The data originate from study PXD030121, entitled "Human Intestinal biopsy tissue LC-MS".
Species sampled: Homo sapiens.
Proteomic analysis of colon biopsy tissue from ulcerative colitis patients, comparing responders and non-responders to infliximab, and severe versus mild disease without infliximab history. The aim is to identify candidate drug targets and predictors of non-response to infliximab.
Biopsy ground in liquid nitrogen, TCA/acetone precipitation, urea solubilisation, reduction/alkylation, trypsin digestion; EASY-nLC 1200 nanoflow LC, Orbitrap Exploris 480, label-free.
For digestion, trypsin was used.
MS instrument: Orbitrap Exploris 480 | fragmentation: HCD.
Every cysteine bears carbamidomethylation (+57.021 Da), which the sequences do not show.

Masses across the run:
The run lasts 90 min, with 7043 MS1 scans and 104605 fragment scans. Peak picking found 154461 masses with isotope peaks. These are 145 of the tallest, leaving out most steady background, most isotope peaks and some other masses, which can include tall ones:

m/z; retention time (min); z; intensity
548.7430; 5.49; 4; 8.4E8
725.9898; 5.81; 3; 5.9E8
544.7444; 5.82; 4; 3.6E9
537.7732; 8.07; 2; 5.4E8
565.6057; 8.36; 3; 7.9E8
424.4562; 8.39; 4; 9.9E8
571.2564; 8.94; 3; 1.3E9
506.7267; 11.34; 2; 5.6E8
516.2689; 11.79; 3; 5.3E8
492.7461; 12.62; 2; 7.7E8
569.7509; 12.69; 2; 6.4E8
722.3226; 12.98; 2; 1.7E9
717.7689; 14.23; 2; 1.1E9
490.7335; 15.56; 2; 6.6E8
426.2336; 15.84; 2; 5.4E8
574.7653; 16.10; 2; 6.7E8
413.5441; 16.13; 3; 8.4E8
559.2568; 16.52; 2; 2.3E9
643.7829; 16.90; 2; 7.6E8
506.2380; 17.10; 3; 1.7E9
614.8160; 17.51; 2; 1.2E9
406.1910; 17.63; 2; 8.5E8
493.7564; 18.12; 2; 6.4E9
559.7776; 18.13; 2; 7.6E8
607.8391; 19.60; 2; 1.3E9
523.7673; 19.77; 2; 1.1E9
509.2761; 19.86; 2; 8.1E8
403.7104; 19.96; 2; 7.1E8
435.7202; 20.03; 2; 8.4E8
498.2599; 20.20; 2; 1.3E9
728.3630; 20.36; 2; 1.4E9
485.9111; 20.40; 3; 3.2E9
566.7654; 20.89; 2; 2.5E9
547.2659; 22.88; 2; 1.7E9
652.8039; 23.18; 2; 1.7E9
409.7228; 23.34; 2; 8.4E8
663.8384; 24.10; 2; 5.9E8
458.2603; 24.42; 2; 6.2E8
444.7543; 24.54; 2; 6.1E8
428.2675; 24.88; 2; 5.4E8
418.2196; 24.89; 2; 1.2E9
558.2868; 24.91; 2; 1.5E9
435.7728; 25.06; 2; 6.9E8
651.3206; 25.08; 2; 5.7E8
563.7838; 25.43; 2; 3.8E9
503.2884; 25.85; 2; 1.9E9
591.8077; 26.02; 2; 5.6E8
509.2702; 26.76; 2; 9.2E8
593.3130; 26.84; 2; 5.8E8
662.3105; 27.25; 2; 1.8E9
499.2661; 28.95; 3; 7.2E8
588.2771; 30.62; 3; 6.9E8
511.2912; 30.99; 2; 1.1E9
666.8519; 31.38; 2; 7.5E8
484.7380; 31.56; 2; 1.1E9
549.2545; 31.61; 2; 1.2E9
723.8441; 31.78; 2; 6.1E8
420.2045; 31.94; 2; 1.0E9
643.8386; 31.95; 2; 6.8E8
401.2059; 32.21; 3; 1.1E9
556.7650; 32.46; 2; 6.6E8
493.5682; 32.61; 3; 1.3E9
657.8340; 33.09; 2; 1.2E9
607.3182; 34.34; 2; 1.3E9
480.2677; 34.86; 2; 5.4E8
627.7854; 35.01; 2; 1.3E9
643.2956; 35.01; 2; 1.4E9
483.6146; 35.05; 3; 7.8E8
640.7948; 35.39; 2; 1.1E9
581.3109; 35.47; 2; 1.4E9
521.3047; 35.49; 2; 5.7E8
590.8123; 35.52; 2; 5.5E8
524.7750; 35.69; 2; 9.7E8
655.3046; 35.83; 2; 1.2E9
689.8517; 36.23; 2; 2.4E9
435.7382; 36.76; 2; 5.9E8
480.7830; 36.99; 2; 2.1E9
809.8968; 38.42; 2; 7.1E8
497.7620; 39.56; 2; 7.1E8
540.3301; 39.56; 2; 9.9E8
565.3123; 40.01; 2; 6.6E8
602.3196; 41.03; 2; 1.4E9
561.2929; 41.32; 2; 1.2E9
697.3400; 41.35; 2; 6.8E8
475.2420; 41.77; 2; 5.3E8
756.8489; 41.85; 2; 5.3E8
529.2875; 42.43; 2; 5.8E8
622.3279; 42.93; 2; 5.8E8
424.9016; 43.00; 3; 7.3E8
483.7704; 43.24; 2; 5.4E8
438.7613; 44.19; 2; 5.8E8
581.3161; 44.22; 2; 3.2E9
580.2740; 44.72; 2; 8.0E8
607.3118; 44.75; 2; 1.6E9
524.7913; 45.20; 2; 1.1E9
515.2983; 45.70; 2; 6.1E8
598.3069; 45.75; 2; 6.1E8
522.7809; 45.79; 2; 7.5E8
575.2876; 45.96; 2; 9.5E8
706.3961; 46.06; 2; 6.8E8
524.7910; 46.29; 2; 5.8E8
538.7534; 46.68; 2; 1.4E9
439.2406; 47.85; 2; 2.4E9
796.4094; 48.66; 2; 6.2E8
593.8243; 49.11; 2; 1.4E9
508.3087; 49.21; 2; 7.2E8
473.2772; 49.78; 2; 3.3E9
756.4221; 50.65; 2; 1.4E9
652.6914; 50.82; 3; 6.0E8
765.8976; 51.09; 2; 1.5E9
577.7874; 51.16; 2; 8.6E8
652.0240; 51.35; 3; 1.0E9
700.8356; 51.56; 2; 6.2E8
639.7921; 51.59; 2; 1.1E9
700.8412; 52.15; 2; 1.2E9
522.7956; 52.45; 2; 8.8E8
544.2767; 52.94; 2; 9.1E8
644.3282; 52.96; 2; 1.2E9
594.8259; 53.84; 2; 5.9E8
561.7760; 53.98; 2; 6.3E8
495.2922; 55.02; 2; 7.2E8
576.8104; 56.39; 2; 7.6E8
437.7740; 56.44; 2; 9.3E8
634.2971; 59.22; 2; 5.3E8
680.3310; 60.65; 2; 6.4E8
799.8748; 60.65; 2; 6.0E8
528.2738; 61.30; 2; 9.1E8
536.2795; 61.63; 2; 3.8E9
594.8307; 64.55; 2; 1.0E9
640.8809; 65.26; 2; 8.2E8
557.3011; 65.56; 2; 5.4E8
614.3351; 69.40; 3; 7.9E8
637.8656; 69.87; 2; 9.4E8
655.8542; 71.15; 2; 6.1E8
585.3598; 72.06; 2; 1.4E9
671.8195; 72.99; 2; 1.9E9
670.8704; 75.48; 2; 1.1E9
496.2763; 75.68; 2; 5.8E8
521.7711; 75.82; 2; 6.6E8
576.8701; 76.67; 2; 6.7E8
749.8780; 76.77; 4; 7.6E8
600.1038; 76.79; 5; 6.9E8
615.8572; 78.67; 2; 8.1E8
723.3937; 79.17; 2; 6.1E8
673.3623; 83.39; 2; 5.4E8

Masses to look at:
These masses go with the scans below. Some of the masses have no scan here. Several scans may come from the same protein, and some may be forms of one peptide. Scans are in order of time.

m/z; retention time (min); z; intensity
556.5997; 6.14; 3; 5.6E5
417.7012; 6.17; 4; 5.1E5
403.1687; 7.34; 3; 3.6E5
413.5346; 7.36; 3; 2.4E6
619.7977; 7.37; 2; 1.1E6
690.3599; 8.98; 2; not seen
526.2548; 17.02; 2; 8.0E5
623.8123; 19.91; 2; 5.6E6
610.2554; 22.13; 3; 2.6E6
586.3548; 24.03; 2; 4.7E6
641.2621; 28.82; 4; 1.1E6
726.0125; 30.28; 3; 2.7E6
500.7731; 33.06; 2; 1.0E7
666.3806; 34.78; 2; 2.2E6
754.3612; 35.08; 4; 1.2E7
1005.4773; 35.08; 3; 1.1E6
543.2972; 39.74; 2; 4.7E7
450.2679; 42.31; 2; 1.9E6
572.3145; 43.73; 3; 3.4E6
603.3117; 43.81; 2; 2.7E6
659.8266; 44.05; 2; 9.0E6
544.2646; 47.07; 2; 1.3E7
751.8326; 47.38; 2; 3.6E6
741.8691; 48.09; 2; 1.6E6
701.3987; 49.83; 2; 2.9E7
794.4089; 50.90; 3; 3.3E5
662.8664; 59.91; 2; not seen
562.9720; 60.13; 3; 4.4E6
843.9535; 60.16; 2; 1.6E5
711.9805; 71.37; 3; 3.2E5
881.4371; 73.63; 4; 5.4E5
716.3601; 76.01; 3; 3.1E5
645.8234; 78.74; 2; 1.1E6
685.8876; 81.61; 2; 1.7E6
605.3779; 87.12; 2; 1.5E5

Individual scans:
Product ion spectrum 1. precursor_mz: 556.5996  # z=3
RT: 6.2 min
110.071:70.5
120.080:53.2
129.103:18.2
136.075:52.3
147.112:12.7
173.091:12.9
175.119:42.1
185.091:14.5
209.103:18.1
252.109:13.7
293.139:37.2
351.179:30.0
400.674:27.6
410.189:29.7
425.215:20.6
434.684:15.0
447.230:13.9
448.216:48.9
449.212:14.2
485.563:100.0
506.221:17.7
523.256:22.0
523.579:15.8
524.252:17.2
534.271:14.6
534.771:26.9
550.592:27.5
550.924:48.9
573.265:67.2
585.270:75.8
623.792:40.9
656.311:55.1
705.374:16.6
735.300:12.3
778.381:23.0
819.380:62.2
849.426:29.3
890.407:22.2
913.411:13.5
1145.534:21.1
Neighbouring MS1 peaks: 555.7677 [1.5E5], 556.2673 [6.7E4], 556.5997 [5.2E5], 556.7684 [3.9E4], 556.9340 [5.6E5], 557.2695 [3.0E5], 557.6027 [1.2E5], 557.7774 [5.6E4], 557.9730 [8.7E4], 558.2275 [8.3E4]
Interpretation: VNHATPSAAYAHSADR 99%
Protein: Alkaline phosphatase, tissue-nonspecific isozyme (ALPL, P05186)
Ions assigned:
110.071 → imm H
136.075 → imm Y
173.091 → int. AT
175.119 → y1
185.091 → int. PS
209.103 → int. HA
252.109 → int. NH
293.139 → y5++
351.179 → b3
410.189 → y7++
425.215 → b9++
448.216 → y4
485.563 → y14+++
523.256 → b5
523.579 → y15+++
550.592 → prec-H2O+++
550.924 → prec-NH3+++
573.265 → y11++
585.270 → y5
623.792 → y12++
656.311 → y6
778.381 → b8
819.380 → y7
849.426 → b9
890.407 → y8
1145.534 → y11

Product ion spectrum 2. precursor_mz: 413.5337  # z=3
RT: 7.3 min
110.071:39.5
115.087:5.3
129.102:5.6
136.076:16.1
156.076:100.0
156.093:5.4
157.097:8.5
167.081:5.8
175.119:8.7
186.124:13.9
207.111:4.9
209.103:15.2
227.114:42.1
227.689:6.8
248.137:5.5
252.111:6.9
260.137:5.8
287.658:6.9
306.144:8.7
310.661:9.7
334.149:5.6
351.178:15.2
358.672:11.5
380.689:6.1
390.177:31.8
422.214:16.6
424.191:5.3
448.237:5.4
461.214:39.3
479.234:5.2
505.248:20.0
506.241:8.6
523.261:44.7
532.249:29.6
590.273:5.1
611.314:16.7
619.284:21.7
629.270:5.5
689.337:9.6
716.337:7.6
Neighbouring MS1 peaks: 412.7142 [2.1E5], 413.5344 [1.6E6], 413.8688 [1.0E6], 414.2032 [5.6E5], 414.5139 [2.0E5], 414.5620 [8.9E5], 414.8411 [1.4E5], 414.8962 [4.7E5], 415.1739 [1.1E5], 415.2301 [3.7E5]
Relative to scan 1, the neutral mass is about 429.20 Da lighter. Shared peaks include scan 1's b3 and b5. Shifted by that mass: scan 1's y5 to 156.076 (y1 here), y6 to 227.114 (y2 here), y7 to 390.177 (y3 here), y8 to 461.214 (y4 here), y11 to 716.337 (y7 here).
Interpretation: VNHATPSAAYAH 99%
Protein: Alkaline phosphatase, tissue-nonspecific isozyme (ALPL, P05186)
Ions assigned:
110.071 → imm H
136.076 → imm Y
156.076 → y1
186.124 → a2
209.103 → y2-H2O
227.114 → y2
252.111 → int. NH
306.144 → int. AAY
310.661 → b6++
334.149 → b3-NH3
351.178 → b3
358.672 → y7++
380.689 → b8-H2O++
390.177 → y3
422.214 → b4
424.191 → int. NHAT
461.214 → y4
505.248 → b5-H2O
523.261 → b5
532.249 → y5
619.284 → y6
689.337 → b7-H2O
716.337 → y7

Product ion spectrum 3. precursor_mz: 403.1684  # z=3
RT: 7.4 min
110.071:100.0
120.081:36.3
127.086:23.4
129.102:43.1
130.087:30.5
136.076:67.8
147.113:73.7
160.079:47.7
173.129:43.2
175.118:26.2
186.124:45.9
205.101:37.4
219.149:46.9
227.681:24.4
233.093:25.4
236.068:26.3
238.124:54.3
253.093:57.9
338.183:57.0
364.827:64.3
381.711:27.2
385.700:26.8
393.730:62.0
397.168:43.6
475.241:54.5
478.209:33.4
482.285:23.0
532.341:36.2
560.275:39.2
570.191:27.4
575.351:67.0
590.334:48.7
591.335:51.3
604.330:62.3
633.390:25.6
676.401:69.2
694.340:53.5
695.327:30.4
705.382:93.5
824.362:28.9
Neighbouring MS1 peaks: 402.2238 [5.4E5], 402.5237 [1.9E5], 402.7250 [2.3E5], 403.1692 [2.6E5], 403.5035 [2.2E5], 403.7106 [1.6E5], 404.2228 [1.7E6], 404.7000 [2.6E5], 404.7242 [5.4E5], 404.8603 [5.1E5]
Interpretation: DHMEGYHYR 99%
Protein: Trophoblast glycoprotein (TPBG, Q13641)
Ions assigned:
110.071 → imm H
136.076 → imm Y
175.118 → y1
238.124 → y3++
253.093 → b2
338.183 → y2
364.827 → y8+++
397.168 → prec-H2O+++
475.241 → y3
478.209 → y7++
570.191 → b5
695.327 → y5
824.362 → y6

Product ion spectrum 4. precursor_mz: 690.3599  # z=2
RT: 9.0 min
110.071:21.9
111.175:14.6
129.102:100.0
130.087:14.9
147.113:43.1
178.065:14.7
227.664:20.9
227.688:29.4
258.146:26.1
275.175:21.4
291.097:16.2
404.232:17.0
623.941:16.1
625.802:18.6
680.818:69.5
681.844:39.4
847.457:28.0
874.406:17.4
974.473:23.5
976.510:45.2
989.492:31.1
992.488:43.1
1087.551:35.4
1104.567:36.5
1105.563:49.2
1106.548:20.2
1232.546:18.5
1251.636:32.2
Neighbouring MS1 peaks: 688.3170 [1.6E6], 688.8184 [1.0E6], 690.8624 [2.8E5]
Interpretation: KFQETEQTIQK 99%
Protein: EMILIN-2 (EMILIN2, Q9BXX0)
Ions assigned:
130.087 → y1-NH3
147.113 → y1
258.146 → y2-NH3
275.175 → y2
404.232 → b3
681.844 → prec-NH3++
847.457 → y7
874.406 → b7-NH3
974.473 → b8-H2O
976.510 → y8
992.488 → b8
1087.551 → b9-H2O
1104.567 → y9
1105.563 → b9
1251.636 → y10

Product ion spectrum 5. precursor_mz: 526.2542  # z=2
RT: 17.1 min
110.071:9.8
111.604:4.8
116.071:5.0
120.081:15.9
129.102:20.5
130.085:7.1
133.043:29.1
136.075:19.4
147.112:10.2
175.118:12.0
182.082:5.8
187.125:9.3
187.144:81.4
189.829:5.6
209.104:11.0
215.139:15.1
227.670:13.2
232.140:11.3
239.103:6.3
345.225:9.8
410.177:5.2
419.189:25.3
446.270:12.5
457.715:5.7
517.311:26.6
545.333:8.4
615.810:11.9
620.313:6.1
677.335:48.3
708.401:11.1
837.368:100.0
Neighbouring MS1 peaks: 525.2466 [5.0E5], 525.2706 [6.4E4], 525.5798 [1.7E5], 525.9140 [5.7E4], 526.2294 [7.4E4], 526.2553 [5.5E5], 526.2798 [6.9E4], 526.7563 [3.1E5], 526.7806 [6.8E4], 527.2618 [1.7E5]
Interpretation: TLCCATIGR 99%
Protein: Fibrillin-2 (FBN2, P35556)
Ions assigned:
133.043 → imm C(cam)
175.118 → y1
187.144 → a2
215.139 → b2
232.140 → y2
345.225 → y3
410.177 → y7-H2O++
419.189 → y7++
446.270 → y4
517.311 → y5
677.335 → y6
837.368 → y7

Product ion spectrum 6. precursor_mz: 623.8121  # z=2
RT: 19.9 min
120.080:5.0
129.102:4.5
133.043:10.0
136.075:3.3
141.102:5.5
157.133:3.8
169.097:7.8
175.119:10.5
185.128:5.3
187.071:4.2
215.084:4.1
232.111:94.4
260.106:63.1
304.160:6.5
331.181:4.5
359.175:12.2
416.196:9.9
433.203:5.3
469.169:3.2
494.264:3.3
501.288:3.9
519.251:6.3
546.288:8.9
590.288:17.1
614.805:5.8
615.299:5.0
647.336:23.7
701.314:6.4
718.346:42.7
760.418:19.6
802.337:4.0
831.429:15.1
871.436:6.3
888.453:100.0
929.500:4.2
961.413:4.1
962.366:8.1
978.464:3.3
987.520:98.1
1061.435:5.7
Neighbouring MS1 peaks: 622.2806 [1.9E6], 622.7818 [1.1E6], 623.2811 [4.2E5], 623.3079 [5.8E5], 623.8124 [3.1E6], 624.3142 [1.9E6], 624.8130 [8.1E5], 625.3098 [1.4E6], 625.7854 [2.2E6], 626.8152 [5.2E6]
Interpretation: CVVGIQANTER 99%
Protein: Fumarate hydratase, mitochondrial (FH, P07954)
Ions assigned:
133.043 → a1
175.119 → y1
232.111 → a2
260.106 → b2
304.160 → y2
331.181 → a3
359.175 → b3
416.196 → b4
494.264 → y9++
519.251 → y4
590.288 → y5
614.805 → prec-H2O++
615.299 → prec-NH3++
701.314 → y6-NH3
718.346 → y6
831.429 → y7
888.453 → y8
987.520 → y9

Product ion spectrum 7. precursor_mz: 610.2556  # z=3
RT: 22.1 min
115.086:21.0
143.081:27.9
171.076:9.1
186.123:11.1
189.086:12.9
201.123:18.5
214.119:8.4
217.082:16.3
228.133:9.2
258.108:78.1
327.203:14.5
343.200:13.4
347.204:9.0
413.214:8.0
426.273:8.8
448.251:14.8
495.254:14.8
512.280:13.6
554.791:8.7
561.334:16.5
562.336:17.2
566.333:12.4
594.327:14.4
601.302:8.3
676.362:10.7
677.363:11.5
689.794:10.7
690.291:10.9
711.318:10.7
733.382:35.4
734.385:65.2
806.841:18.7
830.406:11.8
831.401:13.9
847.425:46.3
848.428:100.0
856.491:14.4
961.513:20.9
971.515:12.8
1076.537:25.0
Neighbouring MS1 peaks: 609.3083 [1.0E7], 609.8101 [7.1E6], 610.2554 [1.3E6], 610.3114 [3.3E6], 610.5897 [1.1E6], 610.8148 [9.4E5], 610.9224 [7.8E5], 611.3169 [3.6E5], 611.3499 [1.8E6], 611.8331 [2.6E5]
Interpretation: TDSFCPLHCPAHSHY 55%
Protein: IgGFc-binding protein (FCGBP, Q9Y6R7), if the peptide is right
Ions assigned:
189.086 → a2
217.082 → b2
689.794 → y11++
690.291 → y11++ iso1
711.318 → y6
806.841 → y13++

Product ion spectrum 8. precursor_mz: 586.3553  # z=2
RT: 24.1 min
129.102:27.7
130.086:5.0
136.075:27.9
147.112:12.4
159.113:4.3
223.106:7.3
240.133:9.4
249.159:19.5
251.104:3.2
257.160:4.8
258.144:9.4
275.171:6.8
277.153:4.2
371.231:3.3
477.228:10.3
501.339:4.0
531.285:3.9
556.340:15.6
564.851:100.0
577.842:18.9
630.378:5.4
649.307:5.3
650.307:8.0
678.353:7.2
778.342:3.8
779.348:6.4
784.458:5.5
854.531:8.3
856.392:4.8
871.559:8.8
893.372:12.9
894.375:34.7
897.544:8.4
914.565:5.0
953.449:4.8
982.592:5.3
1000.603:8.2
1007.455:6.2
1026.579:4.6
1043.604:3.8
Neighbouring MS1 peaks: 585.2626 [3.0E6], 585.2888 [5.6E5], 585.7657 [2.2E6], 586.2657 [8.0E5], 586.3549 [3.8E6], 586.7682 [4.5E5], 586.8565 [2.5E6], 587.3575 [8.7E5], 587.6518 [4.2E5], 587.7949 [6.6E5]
Interpretation: K(carb)ELKELIQK 60%; or KELK(carb)ELIQK 30%
Protein: Protein S100-A6 (S100A6, P06703)
Ions assigned (first sequence):
129.102 → y1-H2O
130.086 → y1-NH3
147.112 → y1
257.160 → y2-H2O
258.144 → y2-NH3
275.171 → y2
371.231 → y3-NH3
501.339 → y4
577.842 → prec-NH3++
630.378 → y5
784.458 → b6
854.531 → y7-NH3
871.559 → y7
897.544 → b7
982.592 → y8-H2O
1000.603 → y8

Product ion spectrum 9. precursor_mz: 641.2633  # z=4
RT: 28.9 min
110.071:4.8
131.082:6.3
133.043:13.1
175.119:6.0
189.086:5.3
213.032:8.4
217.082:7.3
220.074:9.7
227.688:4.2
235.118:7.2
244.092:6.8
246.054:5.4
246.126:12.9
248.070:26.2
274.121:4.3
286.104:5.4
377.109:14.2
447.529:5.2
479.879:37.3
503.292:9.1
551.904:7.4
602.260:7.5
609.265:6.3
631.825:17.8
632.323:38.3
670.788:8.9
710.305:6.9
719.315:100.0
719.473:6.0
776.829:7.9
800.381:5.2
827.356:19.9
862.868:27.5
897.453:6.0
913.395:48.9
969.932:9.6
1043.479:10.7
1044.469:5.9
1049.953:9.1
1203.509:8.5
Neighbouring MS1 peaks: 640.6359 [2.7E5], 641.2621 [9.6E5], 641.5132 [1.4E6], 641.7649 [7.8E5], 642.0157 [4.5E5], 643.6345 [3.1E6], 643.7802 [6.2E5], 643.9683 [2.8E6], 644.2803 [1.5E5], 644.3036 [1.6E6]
Interpretation: SCSECLTATDPHCGWCHSLQR 99%
Protein: Plexin-C1 (PLXNC1, O60486)
Ions assigned:
110.071 → imm H
133.043 → imm C(cam)
175.119 → y1
189.086 → int. SE-CO
217.082 → int. SE
220.074 → a2
235.118 → int. PH
246.126 → int. CL-CO
248.070 → b2
274.121 → int. CL
377.109 → int. CSE
447.529 → y10+++
479.879 → y11+++
503.292 → y4
551.904 → y13+++
602.260 → y9++
609.265 → y15+++
670.788 → y10++
710.305 → y11-H2O++
719.315 → y11++
776.829 → y12++
800.381 → y6
827.356 → y13++
862.868 → y14++
913.395 → y15++
969.932 → y16++
1043.479 → y8
1049.953 → y17++
1203.509 → y9

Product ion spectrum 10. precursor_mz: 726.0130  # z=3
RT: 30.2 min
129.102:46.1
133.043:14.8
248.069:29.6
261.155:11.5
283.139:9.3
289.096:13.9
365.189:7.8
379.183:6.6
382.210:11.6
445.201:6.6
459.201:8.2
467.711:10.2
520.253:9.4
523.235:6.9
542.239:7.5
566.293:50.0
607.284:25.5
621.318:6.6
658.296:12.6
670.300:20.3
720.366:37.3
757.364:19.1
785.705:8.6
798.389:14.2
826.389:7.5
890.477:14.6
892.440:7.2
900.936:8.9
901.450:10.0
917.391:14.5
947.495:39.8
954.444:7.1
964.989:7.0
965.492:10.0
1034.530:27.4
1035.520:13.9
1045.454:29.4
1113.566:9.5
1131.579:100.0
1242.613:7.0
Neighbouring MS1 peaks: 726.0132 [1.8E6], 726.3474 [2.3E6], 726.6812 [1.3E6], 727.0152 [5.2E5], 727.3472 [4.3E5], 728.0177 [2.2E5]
Interpretation: SCKPGQVCQPSGGILSCVNK 99%
Protein: IgGFc-binding protein (FCGBP, Q9Y6R7)
Ions assigned:
129.102 → y1-H2O
133.043 → imm C(cam)
248.069 → b2
261.155 → y2
283.139 → int. PGQ
289.096 → int. CQ
379.183 → b7++
382.210 → int. PGQV
459.201 → b8++
520.253 → y4
523.235 → b9++
542.239 → int. PGQVC
566.293 → y11++
607.284 → y5
621.318 → y12-H2O++
658.296 → b6
670.300 → int. PGQVCQ
720.366 → y6
757.364 → b7
890.477 → y8
900.936 → y17++
917.391 → b8
947.495 → y9
964.989 → y18++
965.492 → y18++ iso1
1034.530 → y10
1045.454 → b9
1113.566 → y11-H2O
1131.579 → y11
1242.613 → y12-NH3

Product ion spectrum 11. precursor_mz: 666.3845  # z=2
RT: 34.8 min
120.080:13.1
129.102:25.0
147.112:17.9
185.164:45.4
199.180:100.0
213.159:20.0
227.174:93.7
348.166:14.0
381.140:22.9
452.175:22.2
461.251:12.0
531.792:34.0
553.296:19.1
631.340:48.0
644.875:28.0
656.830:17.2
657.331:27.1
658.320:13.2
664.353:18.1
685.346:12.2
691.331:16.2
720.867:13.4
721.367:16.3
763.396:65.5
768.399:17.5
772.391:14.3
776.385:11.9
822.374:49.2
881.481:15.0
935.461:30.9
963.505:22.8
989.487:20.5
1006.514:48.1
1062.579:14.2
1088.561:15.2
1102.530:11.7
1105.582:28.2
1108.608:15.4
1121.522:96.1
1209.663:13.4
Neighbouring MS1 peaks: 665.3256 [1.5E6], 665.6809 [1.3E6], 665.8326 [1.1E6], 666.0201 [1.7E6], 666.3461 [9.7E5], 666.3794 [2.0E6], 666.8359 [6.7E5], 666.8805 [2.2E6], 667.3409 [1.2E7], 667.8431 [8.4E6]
Interpretation: LLVGNK(carb)SDLTTK 40%
Protein: Ras-related protein Rab-1B (RAB1B, Q9H0U4) (or a close relative), if the peptide is right
Ions assigned:
129.102 → y1-H2O
147.112 → y1
199.180 → a2
227.174 → b2
553.296 → y10++
664.353 → y6
989.487 → y9-NH3
1006.514 → y9
1088.561 → y10-NH3
1105.582 → y10

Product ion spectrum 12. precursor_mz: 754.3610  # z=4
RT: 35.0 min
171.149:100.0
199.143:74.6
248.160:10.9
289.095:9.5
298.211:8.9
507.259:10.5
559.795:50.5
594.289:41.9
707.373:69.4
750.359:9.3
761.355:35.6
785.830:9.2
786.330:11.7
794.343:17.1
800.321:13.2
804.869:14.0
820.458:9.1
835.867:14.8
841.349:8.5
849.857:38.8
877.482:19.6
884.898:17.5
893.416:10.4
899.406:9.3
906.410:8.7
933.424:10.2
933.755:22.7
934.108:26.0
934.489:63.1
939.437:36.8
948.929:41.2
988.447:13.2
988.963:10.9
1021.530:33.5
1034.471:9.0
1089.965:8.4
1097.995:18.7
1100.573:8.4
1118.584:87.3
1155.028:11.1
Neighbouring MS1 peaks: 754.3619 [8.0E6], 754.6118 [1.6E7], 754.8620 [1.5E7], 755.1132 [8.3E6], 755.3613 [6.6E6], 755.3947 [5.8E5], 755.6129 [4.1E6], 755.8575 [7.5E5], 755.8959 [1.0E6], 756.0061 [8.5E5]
Interpretation: VVVCQEHSCKPGQVCQPSGGILSCVTK 99%
Protein: IgGFc-binding protein (FCGBP, Q9Y6R7)
Ions assigned:
171.149 → a2
199.143 → b2
248.160 → y2
289.095 → int. CQ
298.211 → b3
507.259 → y4
559.795 → y11++
594.289 → y5
707.373 → y6
820.458 → y7
877.482 → y8
884.898 → b15++
906.410 → y24+++
939.437 → b8
948.929 → b16++
988.447 → b17-H2O++
1021.530 → y10
1097.995 → b20++
1100.573 → y11-H2O
1118.584 → y11

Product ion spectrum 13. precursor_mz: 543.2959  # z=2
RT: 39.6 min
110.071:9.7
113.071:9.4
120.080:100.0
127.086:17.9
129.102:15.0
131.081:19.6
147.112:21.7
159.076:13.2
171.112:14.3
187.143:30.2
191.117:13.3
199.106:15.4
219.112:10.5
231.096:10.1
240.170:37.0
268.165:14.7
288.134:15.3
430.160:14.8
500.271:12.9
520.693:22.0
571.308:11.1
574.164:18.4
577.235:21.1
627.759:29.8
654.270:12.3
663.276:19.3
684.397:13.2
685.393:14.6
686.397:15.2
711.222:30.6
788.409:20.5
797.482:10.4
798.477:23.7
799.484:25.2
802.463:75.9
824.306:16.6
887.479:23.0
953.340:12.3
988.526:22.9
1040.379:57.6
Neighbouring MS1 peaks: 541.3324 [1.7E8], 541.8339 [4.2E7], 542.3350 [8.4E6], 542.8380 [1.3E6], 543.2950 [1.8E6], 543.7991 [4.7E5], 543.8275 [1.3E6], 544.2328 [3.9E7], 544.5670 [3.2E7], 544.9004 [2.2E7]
Interpretation: PTVNADDLLK 80%
Protein: Vacuolar protein sorting-associated protein 4A (VPS4A, Q9UN37), if the peptide is right
Ions assigned:
129.102 → y1-H2O
147.112 → y1
171.112 → a2
199.106 → b2
788.409 → y7
887.479 → y8
988.526 → y9

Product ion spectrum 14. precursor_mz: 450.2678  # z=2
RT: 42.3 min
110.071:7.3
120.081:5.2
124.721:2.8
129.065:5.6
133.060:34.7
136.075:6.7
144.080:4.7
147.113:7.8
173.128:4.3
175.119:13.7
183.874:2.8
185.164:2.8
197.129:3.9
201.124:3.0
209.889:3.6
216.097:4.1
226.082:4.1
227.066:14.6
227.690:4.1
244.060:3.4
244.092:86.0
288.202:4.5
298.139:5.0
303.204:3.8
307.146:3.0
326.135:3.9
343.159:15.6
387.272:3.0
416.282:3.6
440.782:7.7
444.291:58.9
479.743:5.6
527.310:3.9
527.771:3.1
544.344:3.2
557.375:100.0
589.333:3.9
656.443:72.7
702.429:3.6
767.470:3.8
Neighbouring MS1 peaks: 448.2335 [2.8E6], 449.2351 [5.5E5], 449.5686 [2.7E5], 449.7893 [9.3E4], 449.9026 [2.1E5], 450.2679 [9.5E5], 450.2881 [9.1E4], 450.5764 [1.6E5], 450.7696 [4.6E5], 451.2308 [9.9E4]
Interpretation: DQVLGVLR 99%
Protein: Tumor necrosis factor alpha-induced protein 2 (TNFAIP2, Q03169)
Ions assigned:
175.119 → y1
216.097 → a2
226.082 → b2-H2O
227.066 → b2-NH3
244.092 → b2
288.202 → y2
326.135 → b3-NH3
343.159 → b3
387.272 → y3
444.291 → y4
557.375 → y5
656.443 → y6
767.470 → y7-NH3

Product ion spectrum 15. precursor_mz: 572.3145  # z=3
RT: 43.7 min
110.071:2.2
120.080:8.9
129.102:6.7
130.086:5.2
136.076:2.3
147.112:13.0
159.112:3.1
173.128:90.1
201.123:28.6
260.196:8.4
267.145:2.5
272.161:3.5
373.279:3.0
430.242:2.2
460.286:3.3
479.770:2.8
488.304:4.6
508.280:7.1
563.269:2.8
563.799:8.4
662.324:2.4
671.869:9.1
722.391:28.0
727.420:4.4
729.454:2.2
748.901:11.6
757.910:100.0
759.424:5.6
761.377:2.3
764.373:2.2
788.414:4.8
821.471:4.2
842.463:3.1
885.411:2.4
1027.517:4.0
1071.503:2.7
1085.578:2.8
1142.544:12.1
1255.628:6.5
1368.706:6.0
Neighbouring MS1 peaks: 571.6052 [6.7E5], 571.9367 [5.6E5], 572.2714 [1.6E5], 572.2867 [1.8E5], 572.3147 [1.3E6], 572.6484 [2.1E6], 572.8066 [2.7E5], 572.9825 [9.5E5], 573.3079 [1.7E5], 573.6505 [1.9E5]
Interpretation: SLATTRPTVNADDLLK 99%
Protein: Vacuolar protein sorting-associated protein 4A (VPS4A, Q9UN37)
Ions assigned:
129.102 → y1-H2O
130.086 → y1-NH3
147.112 → y1
173.128 → a2
201.123 → b2
260.196 → y2
272.161 → b3
373.279 → y3
430.242 → int. ATTR
488.304 → y4
671.869 → y12++
722.391 → y13++
748.901 → y14-H2O++
757.910 → y14++
788.414 → y7
1085.578 → y10

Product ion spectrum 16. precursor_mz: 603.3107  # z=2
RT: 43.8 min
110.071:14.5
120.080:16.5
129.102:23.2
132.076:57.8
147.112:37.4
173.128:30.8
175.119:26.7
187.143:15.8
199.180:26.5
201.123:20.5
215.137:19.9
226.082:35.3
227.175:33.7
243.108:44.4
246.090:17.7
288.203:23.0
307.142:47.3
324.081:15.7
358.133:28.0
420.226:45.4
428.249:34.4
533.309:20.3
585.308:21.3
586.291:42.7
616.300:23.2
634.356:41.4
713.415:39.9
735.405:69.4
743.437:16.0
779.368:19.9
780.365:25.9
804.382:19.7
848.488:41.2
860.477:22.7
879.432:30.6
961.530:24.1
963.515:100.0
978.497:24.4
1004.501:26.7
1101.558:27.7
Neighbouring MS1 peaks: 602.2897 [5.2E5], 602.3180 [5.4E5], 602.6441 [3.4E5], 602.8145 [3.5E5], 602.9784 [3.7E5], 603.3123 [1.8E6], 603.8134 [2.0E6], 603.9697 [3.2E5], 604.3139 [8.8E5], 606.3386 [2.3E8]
Interpretation: NQDLTTILCK 99%
Protein: Plexin-C1 (PLXNC1, O60486)
Ions assigned:
129.102 → y1-H2O
147.112 → y1
187.143 → int. LT-CO
199.180 → int. IL-CO
215.137 → int. LT
226.082 → b2-NH3
227.175 → int. IL
243.108 → b2
307.142 → y2
358.133 → b3
420.226 → y3
533.309 → y4
634.356 → y5
735.405 → y6
848.488 → y7
963.515 → y8

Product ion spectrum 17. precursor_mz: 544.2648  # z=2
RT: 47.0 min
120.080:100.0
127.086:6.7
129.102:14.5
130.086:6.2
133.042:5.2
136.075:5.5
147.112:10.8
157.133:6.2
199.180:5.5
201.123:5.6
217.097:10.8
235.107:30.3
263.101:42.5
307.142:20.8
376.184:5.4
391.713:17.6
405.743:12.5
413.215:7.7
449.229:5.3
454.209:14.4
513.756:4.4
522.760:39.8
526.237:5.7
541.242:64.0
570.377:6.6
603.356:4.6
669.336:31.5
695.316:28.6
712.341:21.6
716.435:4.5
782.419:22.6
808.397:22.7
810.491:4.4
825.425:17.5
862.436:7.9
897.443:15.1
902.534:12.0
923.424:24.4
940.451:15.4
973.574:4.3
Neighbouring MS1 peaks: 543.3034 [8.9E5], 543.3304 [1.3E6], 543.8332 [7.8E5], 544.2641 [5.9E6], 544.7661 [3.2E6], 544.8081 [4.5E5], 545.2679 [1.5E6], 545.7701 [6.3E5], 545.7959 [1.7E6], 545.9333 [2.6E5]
Interpretation: FDIK(carb)SFCK 90%
Protein: Lumican (LUM, P51884)
Ions assigned:
120.080 → imm F
129.102 → y1-H2O
130.086 → y1-NH3
133.042 → imm C(cam)
147.112 → y1
235.107 → a2
263.101 → b2
307.142 → y2
376.184 → b3
413.215 → y6++
454.209 → y3
541.242 → y4
695.316 → y5-NH3
712.341 → y5
808.397 → y6-NH3
825.425 → y6
923.424 → y7-NH3
940.451 → y7

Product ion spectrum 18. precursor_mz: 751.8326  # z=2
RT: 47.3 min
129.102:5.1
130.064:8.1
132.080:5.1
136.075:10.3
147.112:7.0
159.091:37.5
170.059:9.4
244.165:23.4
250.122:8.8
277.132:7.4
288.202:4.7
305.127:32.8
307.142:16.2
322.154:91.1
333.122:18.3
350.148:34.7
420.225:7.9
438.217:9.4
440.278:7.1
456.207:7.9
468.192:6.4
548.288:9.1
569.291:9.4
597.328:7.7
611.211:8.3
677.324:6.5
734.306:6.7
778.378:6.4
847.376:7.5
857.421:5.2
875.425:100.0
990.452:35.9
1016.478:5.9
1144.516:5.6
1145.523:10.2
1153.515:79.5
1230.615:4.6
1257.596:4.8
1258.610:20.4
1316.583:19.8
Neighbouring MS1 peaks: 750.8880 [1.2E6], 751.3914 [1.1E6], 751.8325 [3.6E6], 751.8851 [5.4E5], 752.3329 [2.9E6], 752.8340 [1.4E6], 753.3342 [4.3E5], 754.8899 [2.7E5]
Interpretation: WYYDPTEQICK 99%
Protein: Kunitz-type protease inhibitor 1 (SPINT1, O43278)
Ions assigned:
129.102 → y1-H2O
136.075 → imm Y
147.112 → y1
159.091 → imm W
307.142 → y2
322.154 → a2
350.148 → b2
420.225 → y3
438.217 → y7++
456.207 → int. PTEQ
548.288 → y4
569.291 → int. PTEQI
677.324 → y5
778.378 → y6
857.421 → y7-H2O
875.425 → y7
990.452 → y8
1153.515 → y9
1316.583 → y10

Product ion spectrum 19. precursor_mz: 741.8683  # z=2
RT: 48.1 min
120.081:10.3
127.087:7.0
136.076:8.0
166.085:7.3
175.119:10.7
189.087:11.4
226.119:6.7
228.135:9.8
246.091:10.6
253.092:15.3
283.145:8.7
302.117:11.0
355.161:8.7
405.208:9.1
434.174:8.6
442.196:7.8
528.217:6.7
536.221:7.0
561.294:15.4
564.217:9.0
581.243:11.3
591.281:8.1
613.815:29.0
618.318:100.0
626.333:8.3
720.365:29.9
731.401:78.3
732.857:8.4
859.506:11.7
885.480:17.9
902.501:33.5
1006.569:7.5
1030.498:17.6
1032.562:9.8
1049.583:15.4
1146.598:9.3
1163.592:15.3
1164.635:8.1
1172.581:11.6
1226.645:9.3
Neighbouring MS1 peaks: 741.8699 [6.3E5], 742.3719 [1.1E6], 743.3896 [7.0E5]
Interpretation: STMNFK(carb)IGGVTER 90%
Protein: Fumarate hydratase, mitochondrial (FH, P07954)
Ions assigned:
120.081 → imm F
175.119 → y1
189.087 → b2
228.135 → int. IGG
246.091 → int. MN
302.117 → b3-H2O
405.208 → y3
434.174 → b4
561.294 → y5
564.217 → b5-NH3
581.243 → b5
618.318 → y6
731.401 → y7
732.857 → prec-H2O++
885.480 → y8-NH3
902.501 → y8
1049.583 → y9
1146.598 → y10-NH3

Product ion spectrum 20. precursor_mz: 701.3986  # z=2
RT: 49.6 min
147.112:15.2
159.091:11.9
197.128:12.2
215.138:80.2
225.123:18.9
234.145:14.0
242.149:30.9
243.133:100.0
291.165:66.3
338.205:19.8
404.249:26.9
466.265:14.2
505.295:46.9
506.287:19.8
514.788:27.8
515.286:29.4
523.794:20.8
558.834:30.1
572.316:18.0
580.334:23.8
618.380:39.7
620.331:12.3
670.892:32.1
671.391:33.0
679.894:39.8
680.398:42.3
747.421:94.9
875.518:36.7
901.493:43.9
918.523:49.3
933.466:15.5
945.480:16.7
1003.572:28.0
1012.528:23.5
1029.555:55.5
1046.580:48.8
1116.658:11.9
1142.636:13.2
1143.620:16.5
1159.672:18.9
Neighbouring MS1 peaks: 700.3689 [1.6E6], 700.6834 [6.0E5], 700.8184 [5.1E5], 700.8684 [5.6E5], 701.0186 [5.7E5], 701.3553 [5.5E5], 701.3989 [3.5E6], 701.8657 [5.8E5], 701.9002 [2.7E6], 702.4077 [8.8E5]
Interpretation: ELIQK(carb)ELTIGSK 90%
Protein: Protein S100-A6 (S100A6, P06703)
Ions assigned:
147.112 → y1
215.138 → a2
225.123 → b2-H2O
234.145 → y2
242.149 → int. IQ
243.133 → b2
291.165 → y3
338.205 → b3-H2O
404.249 → y4
466.265 → b4-H2O
505.295 → y5
514.788 → y9-H2O++
515.286 → y9-NH3++
523.794 → y9++
580.334 → y10++
618.380 → y6
747.421 → y7
901.493 → y8-NH3
918.523 → y8
1029.555 → y9-NH3
1046.580 → y9
1142.636 → y10-NH3
1159.672 → y10

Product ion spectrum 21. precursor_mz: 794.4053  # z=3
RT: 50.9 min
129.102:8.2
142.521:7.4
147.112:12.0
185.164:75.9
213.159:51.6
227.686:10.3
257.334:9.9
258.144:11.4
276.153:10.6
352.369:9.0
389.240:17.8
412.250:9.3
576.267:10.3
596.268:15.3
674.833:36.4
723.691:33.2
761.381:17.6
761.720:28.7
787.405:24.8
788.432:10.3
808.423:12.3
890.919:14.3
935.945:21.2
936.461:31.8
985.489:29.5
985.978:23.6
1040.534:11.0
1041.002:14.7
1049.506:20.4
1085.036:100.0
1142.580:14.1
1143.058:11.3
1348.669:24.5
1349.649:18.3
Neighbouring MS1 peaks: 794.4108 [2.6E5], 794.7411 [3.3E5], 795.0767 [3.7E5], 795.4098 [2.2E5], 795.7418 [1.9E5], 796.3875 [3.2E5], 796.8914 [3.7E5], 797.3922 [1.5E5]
Interpretation: VLAQVCHPKPGDEDFSIVLEK 99%
Protein: IgGFc-binding protein (FCGBP, Q9Y6R7)
Ions assigned:
129.102 → y1-H2O
147.112 → y1
185.164 → a2
213.159 → b2
258.144 → y2-H2O
276.153 → y2
389.240 → y3
412.250 → b4
674.833 → y12++
723.691 → y19+++
761.381 → y20+++
761.720 → y20+++ iso1
787.405 → y14++
808.423 → b7
890.919 → b16++
935.945 → y16++
985.489 → y17++
1041.002 → y18-NH3++
1049.506 → y18++
1085.036 → y19++
1348.669 → y12

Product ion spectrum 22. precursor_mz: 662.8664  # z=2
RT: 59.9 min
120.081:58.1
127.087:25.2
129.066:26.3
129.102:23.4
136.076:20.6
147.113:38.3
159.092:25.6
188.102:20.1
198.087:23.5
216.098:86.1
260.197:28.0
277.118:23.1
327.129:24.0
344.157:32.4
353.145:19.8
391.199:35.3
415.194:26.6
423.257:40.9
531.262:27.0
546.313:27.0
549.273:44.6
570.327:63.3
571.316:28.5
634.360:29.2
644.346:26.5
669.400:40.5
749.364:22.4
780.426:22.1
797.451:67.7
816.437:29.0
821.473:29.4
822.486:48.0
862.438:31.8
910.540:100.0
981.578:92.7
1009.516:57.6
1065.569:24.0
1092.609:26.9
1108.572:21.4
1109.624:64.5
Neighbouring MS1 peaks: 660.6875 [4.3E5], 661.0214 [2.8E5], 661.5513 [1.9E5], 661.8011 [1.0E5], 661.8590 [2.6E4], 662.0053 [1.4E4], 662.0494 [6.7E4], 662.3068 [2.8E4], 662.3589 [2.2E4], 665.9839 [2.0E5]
Interpretation: TNQALQVFYIK 99%
Protein: Plexin-C1 (PLXNC1, O60486)
Ions assigned:
120.081 → imm F
129.102 → y1-H2O
136.076 → imm Y
147.113 → y1
188.102 → a2
198.087 → b2-H2O
216.098 → b2
260.197 → y2
327.129 → b3-NH3
344.157 → b3
415.194 → b4
423.257 → y3
570.327 → y4
669.400 → y5
780.426 → y6-NH3
797.451 → y6
910.540 → y7
981.578 → y8
1092.609 → y9-NH3
1109.624 → y9

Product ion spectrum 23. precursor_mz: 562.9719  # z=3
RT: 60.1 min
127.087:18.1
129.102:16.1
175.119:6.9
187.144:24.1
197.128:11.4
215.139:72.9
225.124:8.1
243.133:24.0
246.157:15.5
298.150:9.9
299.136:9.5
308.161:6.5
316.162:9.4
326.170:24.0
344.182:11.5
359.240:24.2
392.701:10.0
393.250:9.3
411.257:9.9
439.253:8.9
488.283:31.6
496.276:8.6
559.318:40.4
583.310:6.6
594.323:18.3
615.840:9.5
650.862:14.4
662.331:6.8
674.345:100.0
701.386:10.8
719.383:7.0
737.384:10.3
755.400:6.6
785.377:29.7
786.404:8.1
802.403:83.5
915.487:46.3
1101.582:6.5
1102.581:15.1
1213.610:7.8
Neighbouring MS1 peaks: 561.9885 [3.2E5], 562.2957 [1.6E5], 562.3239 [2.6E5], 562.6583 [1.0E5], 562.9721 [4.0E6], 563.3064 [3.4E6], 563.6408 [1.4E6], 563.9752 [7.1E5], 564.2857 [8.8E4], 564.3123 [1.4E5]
Interpretation: ELTIGSK(carb)LQDAEIAR 90%
Protein: Protein S100-A6 (S100A6, P06703)
Ions assigned:
175.119 → y1
215.139 → a2
225.124 → b2-H2O
243.133 → b2
246.157 → y2
298.150 → int. GSK(carb)-H2O
316.162 → int. GSK(carb)
326.170 → b3-H2O
344.182 → b3
359.240 → y3
392.701 → y7-H2O++
439.253 → b4-H2O
488.283 → y4
496.276 → b5-H2O
559.318 → y5
583.310 → b6-H2O
674.345 → y6
755.400 → b7-NH3
785.377 → y7-NH3
802.403 → y7
915.487 → y8
1213.610 → y11-NH3

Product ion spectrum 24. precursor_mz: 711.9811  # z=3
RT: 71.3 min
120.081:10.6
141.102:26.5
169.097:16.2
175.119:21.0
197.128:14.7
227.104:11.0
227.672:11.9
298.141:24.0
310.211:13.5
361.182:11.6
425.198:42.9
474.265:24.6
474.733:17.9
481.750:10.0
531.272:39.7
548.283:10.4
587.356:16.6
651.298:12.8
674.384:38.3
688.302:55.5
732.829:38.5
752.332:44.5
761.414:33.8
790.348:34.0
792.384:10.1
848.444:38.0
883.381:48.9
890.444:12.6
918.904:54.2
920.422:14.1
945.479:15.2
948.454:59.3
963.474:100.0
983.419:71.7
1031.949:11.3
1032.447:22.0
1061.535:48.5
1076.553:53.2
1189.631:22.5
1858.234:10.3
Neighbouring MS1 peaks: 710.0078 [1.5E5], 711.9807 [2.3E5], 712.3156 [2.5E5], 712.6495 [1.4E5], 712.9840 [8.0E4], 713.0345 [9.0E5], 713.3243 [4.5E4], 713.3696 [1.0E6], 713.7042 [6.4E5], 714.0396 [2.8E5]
Interpretation: APEAWDYGQGFVNEEMIR with a sodium ion in place of a proton (+21.982 Da) (unlocalised) 90%
Protein: NADH-cytochrome b5 reductase 3 (CYB5R3, P00387)
Ions assigned:
120.081 → imm F
141.102 → a2
169.097 → b2
175.119 → y1
298.141 → b3
548.283 → y4
651.298 → y11++
688.302 → y17+++
732.829 → y12++
790.348 → y13++
883.381 → y14++
918.904 → y15++
983.419 → y16++
1031.949 → y17++
1032.447 → y17++ iso1

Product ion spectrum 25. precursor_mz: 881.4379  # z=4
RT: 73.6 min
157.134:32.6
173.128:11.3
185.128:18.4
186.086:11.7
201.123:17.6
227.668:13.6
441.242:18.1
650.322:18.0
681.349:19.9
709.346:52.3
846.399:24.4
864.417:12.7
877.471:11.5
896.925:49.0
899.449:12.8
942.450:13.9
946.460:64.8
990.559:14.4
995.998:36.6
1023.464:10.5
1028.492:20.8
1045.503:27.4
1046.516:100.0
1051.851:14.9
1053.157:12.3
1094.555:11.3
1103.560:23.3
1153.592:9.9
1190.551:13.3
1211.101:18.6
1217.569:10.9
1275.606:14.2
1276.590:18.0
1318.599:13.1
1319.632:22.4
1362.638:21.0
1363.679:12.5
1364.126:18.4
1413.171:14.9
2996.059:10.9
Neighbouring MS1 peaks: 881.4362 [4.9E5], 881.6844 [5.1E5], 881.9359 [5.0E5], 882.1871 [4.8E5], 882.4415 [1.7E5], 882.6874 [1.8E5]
Interpretation: AIGQAGSLTSSEDTLTVVTADHSHVFTFGGYTPR 90%
Protein: Alkaline phosphatase, tissue-nonspecific isozyme (ALPL, P05186)
Ions assigned:
157.134 → a2
173.128 → int. SL-CO
185.128 → b2
186.086 → int. GQ
201.123 → int. SL
441.242 → b5
650.322 → y6
681.349 → b8-NH3
846.399 → y15++
896.925 → y16++
942.450 → y26+++
946.460 → y17++
995.998 → y18++
1028.492 → y9-NH3
1045.503 → y9
1046.516 → y19++
1051.851 → y30+++
1094.555 → y20-NH3++
1153.592 → y21++
1211.101 → y22++
1217.569 → b13
1275.606 → y23++
1318.599 → b14
1362.638 → y25++
1363.679 → b27++
1413.171 → y26++

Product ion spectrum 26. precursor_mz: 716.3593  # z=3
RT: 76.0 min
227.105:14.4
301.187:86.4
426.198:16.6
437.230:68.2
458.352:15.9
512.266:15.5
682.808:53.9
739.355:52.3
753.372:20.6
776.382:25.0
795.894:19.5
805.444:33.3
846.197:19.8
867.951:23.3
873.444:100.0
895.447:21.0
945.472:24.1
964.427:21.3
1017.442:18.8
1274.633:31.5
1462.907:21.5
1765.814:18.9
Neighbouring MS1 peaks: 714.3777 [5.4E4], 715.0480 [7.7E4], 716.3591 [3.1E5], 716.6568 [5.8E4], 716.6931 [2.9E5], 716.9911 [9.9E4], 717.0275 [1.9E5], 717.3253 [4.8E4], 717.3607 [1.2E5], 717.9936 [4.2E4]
Interpretation: SGLGELILPENEPGSSIMPGK with a sodium ion in place of a proton (+21.982 Da); the site is not settled 40%
Protein: Fumarate hydratase, mitochondrial (FH, P07954), if the peptide is right
Ions assigned:
301.187 → y3
426.198 → b5-H2O
437.230 → y9++
682.808 → y13++
739.355 → y14++
776.382 → y8
795.894 → y15++
873.444 → y9
945.472 → y18++
1274.633 → b12

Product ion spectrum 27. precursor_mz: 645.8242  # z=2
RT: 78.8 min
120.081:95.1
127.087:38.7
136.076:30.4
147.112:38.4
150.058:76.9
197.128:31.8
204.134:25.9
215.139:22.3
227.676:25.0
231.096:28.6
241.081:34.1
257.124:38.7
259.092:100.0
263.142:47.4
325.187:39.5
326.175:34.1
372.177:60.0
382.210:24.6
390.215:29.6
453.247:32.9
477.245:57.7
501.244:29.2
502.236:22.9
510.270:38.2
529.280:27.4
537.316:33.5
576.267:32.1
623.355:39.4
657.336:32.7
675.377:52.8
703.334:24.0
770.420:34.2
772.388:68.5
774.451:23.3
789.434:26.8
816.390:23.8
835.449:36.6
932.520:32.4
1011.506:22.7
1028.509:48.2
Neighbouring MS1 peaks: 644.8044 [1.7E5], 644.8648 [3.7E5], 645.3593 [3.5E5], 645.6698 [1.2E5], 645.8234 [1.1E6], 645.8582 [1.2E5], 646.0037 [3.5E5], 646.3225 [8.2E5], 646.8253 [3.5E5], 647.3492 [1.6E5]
Interpretation: EEIFGPVQQIM 99%
Protein: Aldehyde dehydrogenase 1A1 (ALDH1A1, P00352)
Ions assigned:
120.081 → imm F
150.058 → y1
197.128 → int. PV
231.096 → a2
241.081 → b2-H2O
257.124 → int. QQ
259.092 → b2
263.142 → y2
325.187 → int. PVQ
372.177 → b3
382.210 → int. GPVQ
453.247 → int. PVQQ
502.236 → y4-NH3
576.267 → b5
772.388 → b7
1028.509 → b9

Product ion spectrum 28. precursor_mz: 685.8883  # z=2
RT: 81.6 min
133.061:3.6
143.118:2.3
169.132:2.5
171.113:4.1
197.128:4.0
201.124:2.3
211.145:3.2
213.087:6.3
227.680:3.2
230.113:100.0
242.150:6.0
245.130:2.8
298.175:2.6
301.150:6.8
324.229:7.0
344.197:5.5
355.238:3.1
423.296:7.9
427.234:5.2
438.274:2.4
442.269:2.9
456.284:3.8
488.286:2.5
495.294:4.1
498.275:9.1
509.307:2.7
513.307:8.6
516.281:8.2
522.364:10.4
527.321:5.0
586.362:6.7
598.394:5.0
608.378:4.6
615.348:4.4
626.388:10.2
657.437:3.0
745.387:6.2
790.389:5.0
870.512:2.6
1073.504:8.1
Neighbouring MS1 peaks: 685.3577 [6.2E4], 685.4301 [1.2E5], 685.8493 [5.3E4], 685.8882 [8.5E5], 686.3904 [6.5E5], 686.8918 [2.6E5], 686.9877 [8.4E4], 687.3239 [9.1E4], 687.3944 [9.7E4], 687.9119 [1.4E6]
Interpretation: VAALTGLPFVTAPN 99%
Protein: Fumarate hydratase, mitochondrial (FH, P07954)
Ions assigned:
133.061 → y1
143.118 → a2
171.113 → b2
201.124 → int. VT
211.145 → int. LP
213.087 → y2-NH3
230.113 → y2
242.150 → b3
245.130 → int. PF
301.150 → y3
344.197 → int. PFV
355.238 → b4
438.274 → b5-H2O
456.284 → b5
495.294 → b6-H2O
513.307 → b6
516.281 → int. PFVTA
598.394 → a7
608.378 → b7-H2O
626.388 → b7
745.387 → y7
870.512 → b9

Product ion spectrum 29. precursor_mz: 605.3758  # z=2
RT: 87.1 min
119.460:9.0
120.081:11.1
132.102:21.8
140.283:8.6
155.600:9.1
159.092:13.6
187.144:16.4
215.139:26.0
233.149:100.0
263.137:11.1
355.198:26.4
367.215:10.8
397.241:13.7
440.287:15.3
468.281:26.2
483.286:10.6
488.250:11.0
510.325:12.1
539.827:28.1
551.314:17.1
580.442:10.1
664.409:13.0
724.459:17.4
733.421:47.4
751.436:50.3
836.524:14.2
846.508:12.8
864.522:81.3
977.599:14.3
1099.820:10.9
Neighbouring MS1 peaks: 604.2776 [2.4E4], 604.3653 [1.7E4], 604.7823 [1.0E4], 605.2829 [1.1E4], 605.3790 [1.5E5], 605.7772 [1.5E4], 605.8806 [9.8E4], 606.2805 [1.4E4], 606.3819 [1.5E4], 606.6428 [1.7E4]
Interpretation: LPSGLPVSLLTL 99%
Protein: Lumican (LUM, P51884)
Ions assigned:
132.102 → y1
215.139 → y2-H2O
233.149 → y2
355.198 → b4
440.287 → a5
468.281 → b5
510.325 → int. PVSLL
664.409 → b7
724.459 → y7-H2O
733.421 → b8-H2O
751.436 → b8
836.524 → a9
846.508 → b9-H2O
864.522 → b9
977.599 → b10

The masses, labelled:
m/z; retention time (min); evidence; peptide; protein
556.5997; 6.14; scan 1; VNHATPSAAYAHSADR; ALPL
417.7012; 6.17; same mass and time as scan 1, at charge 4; VNHATPSAAYAHSADR; ALPL
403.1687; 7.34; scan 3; DHMEGYHYR; TPBG
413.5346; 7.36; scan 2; VNHATPSAAYAH; ALPL
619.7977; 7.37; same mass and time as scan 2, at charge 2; VNHATPSAAYAH; ALPL
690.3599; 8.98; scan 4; KFQETEQTIQK; EMILIN2
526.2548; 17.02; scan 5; TLCCATIGR; FBN2
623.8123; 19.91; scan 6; CVVGIQANTER; FH
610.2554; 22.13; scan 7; TDSFCPLHCPAHSHY (uncertain); FCGBP, if the peptide is right
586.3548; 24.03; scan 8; K(carb)ELKELIQK (site uncertain); S100A6
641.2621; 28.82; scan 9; SCSECLTATDPHCGWCHSLQR; PLXNC1
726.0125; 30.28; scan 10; SCKPGQVCQPSGGILSCVNK; FCGBP
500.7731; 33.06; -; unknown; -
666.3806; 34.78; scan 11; LLVGNK(carb)SDLTTK (only a guess); RAB1B (or a close relative), if the peptide is right
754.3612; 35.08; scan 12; VVVCQEHSCKPGQVCQPSGGILSCVTK; FCGBP
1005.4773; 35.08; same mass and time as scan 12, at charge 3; VVVCQEHSCKPGQVCQPSGGILSCVTK; FCGBP
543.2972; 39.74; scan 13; PTVNADDLLK (uncertain); VPS4A, if the peptide is right
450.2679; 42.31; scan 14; DQVLGVLR; TNFAIP2
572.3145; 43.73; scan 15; SLATTRPTVNADDLLK; VPS4A
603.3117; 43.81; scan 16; NQDLTTILCK; PLXNC1
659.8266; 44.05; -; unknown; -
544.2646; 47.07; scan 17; FDIK(carb)SFCK; LUM
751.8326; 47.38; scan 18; WYYDPTEQICK; SPINT1
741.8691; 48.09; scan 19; STMNFK(carb)IGGVTER; FH
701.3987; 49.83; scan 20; ELIQK(carb)ELTIGSK; S100A6
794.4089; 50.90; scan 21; VLAQVCHPKPGDEDFSIVLEK; FCGBP
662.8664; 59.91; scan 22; TNQALQVFYIK; PLXNC1
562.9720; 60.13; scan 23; ELTIGSK(carb)LQDAEIAR; S100A6
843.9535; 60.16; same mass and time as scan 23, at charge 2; ELTIGSK(carb)LQDAEIAR; S100A6
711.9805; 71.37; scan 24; APEAWDYGQGFVNEEMIR with a sodium ion in place of a proton (+21.982 Da); the site is not settled; CYB5R3
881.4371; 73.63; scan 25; AIGQAGSLTSSEDTLTVVTADHSHVFTFGGYTPR; ALPL
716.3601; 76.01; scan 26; SGLGELILPENEPGSSIMPGK plus a sodium ion in place of a proton (+21.982 Da), site not determined (only a guess); FH, if the peptide is right
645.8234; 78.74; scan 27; EEIFGPVQQIM; ALDH1A1
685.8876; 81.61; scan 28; VAALTGLPFVTAPN; FH
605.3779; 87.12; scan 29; LPSGLPVSLLTL; LUM

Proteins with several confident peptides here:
- Scans 1, 2 and 25: 3 peptides of Alkaline phosphatase, tissue-nonspecific isozyme (ALPL, P05186). These scans cover residues 169-184 and 358-391 of its 524 residues.
- Scans 6, 19 and 28: 3 peptides of Fumarate hydratase, mitochondrial (FH, P07954). These scans cover residues 75-87, 297-310 and 434-444 of its 510 residues. Scan 26 may belong here too.
- Scans 8, 20 and 23: 3 peptides of Protein S100-A6 (S100A6, P06703). These scans cover residues 32-55 of its 90 residues.
- Scans 9, 16 and 22: 3 peptides of Plexin-C1 (PLXNC1, O60486). These scans cover residues 460-480, 655-665 and 899-908 of its 1568 residues.
- Scans 10, 12 and 21: 3 peptides of IgGFc-binding protein (FCGBP, Q9Y6R7). These scans cover residues 2824-2843, 4018-4044 and 4881-4901 of its 5405 residues. Scan 7 may belong here too.
- Scans 17 and 29: 2 peptides of Lumican (LUM, P51884). These scans cover residues 199-210 and 289-296 of its 338 residues.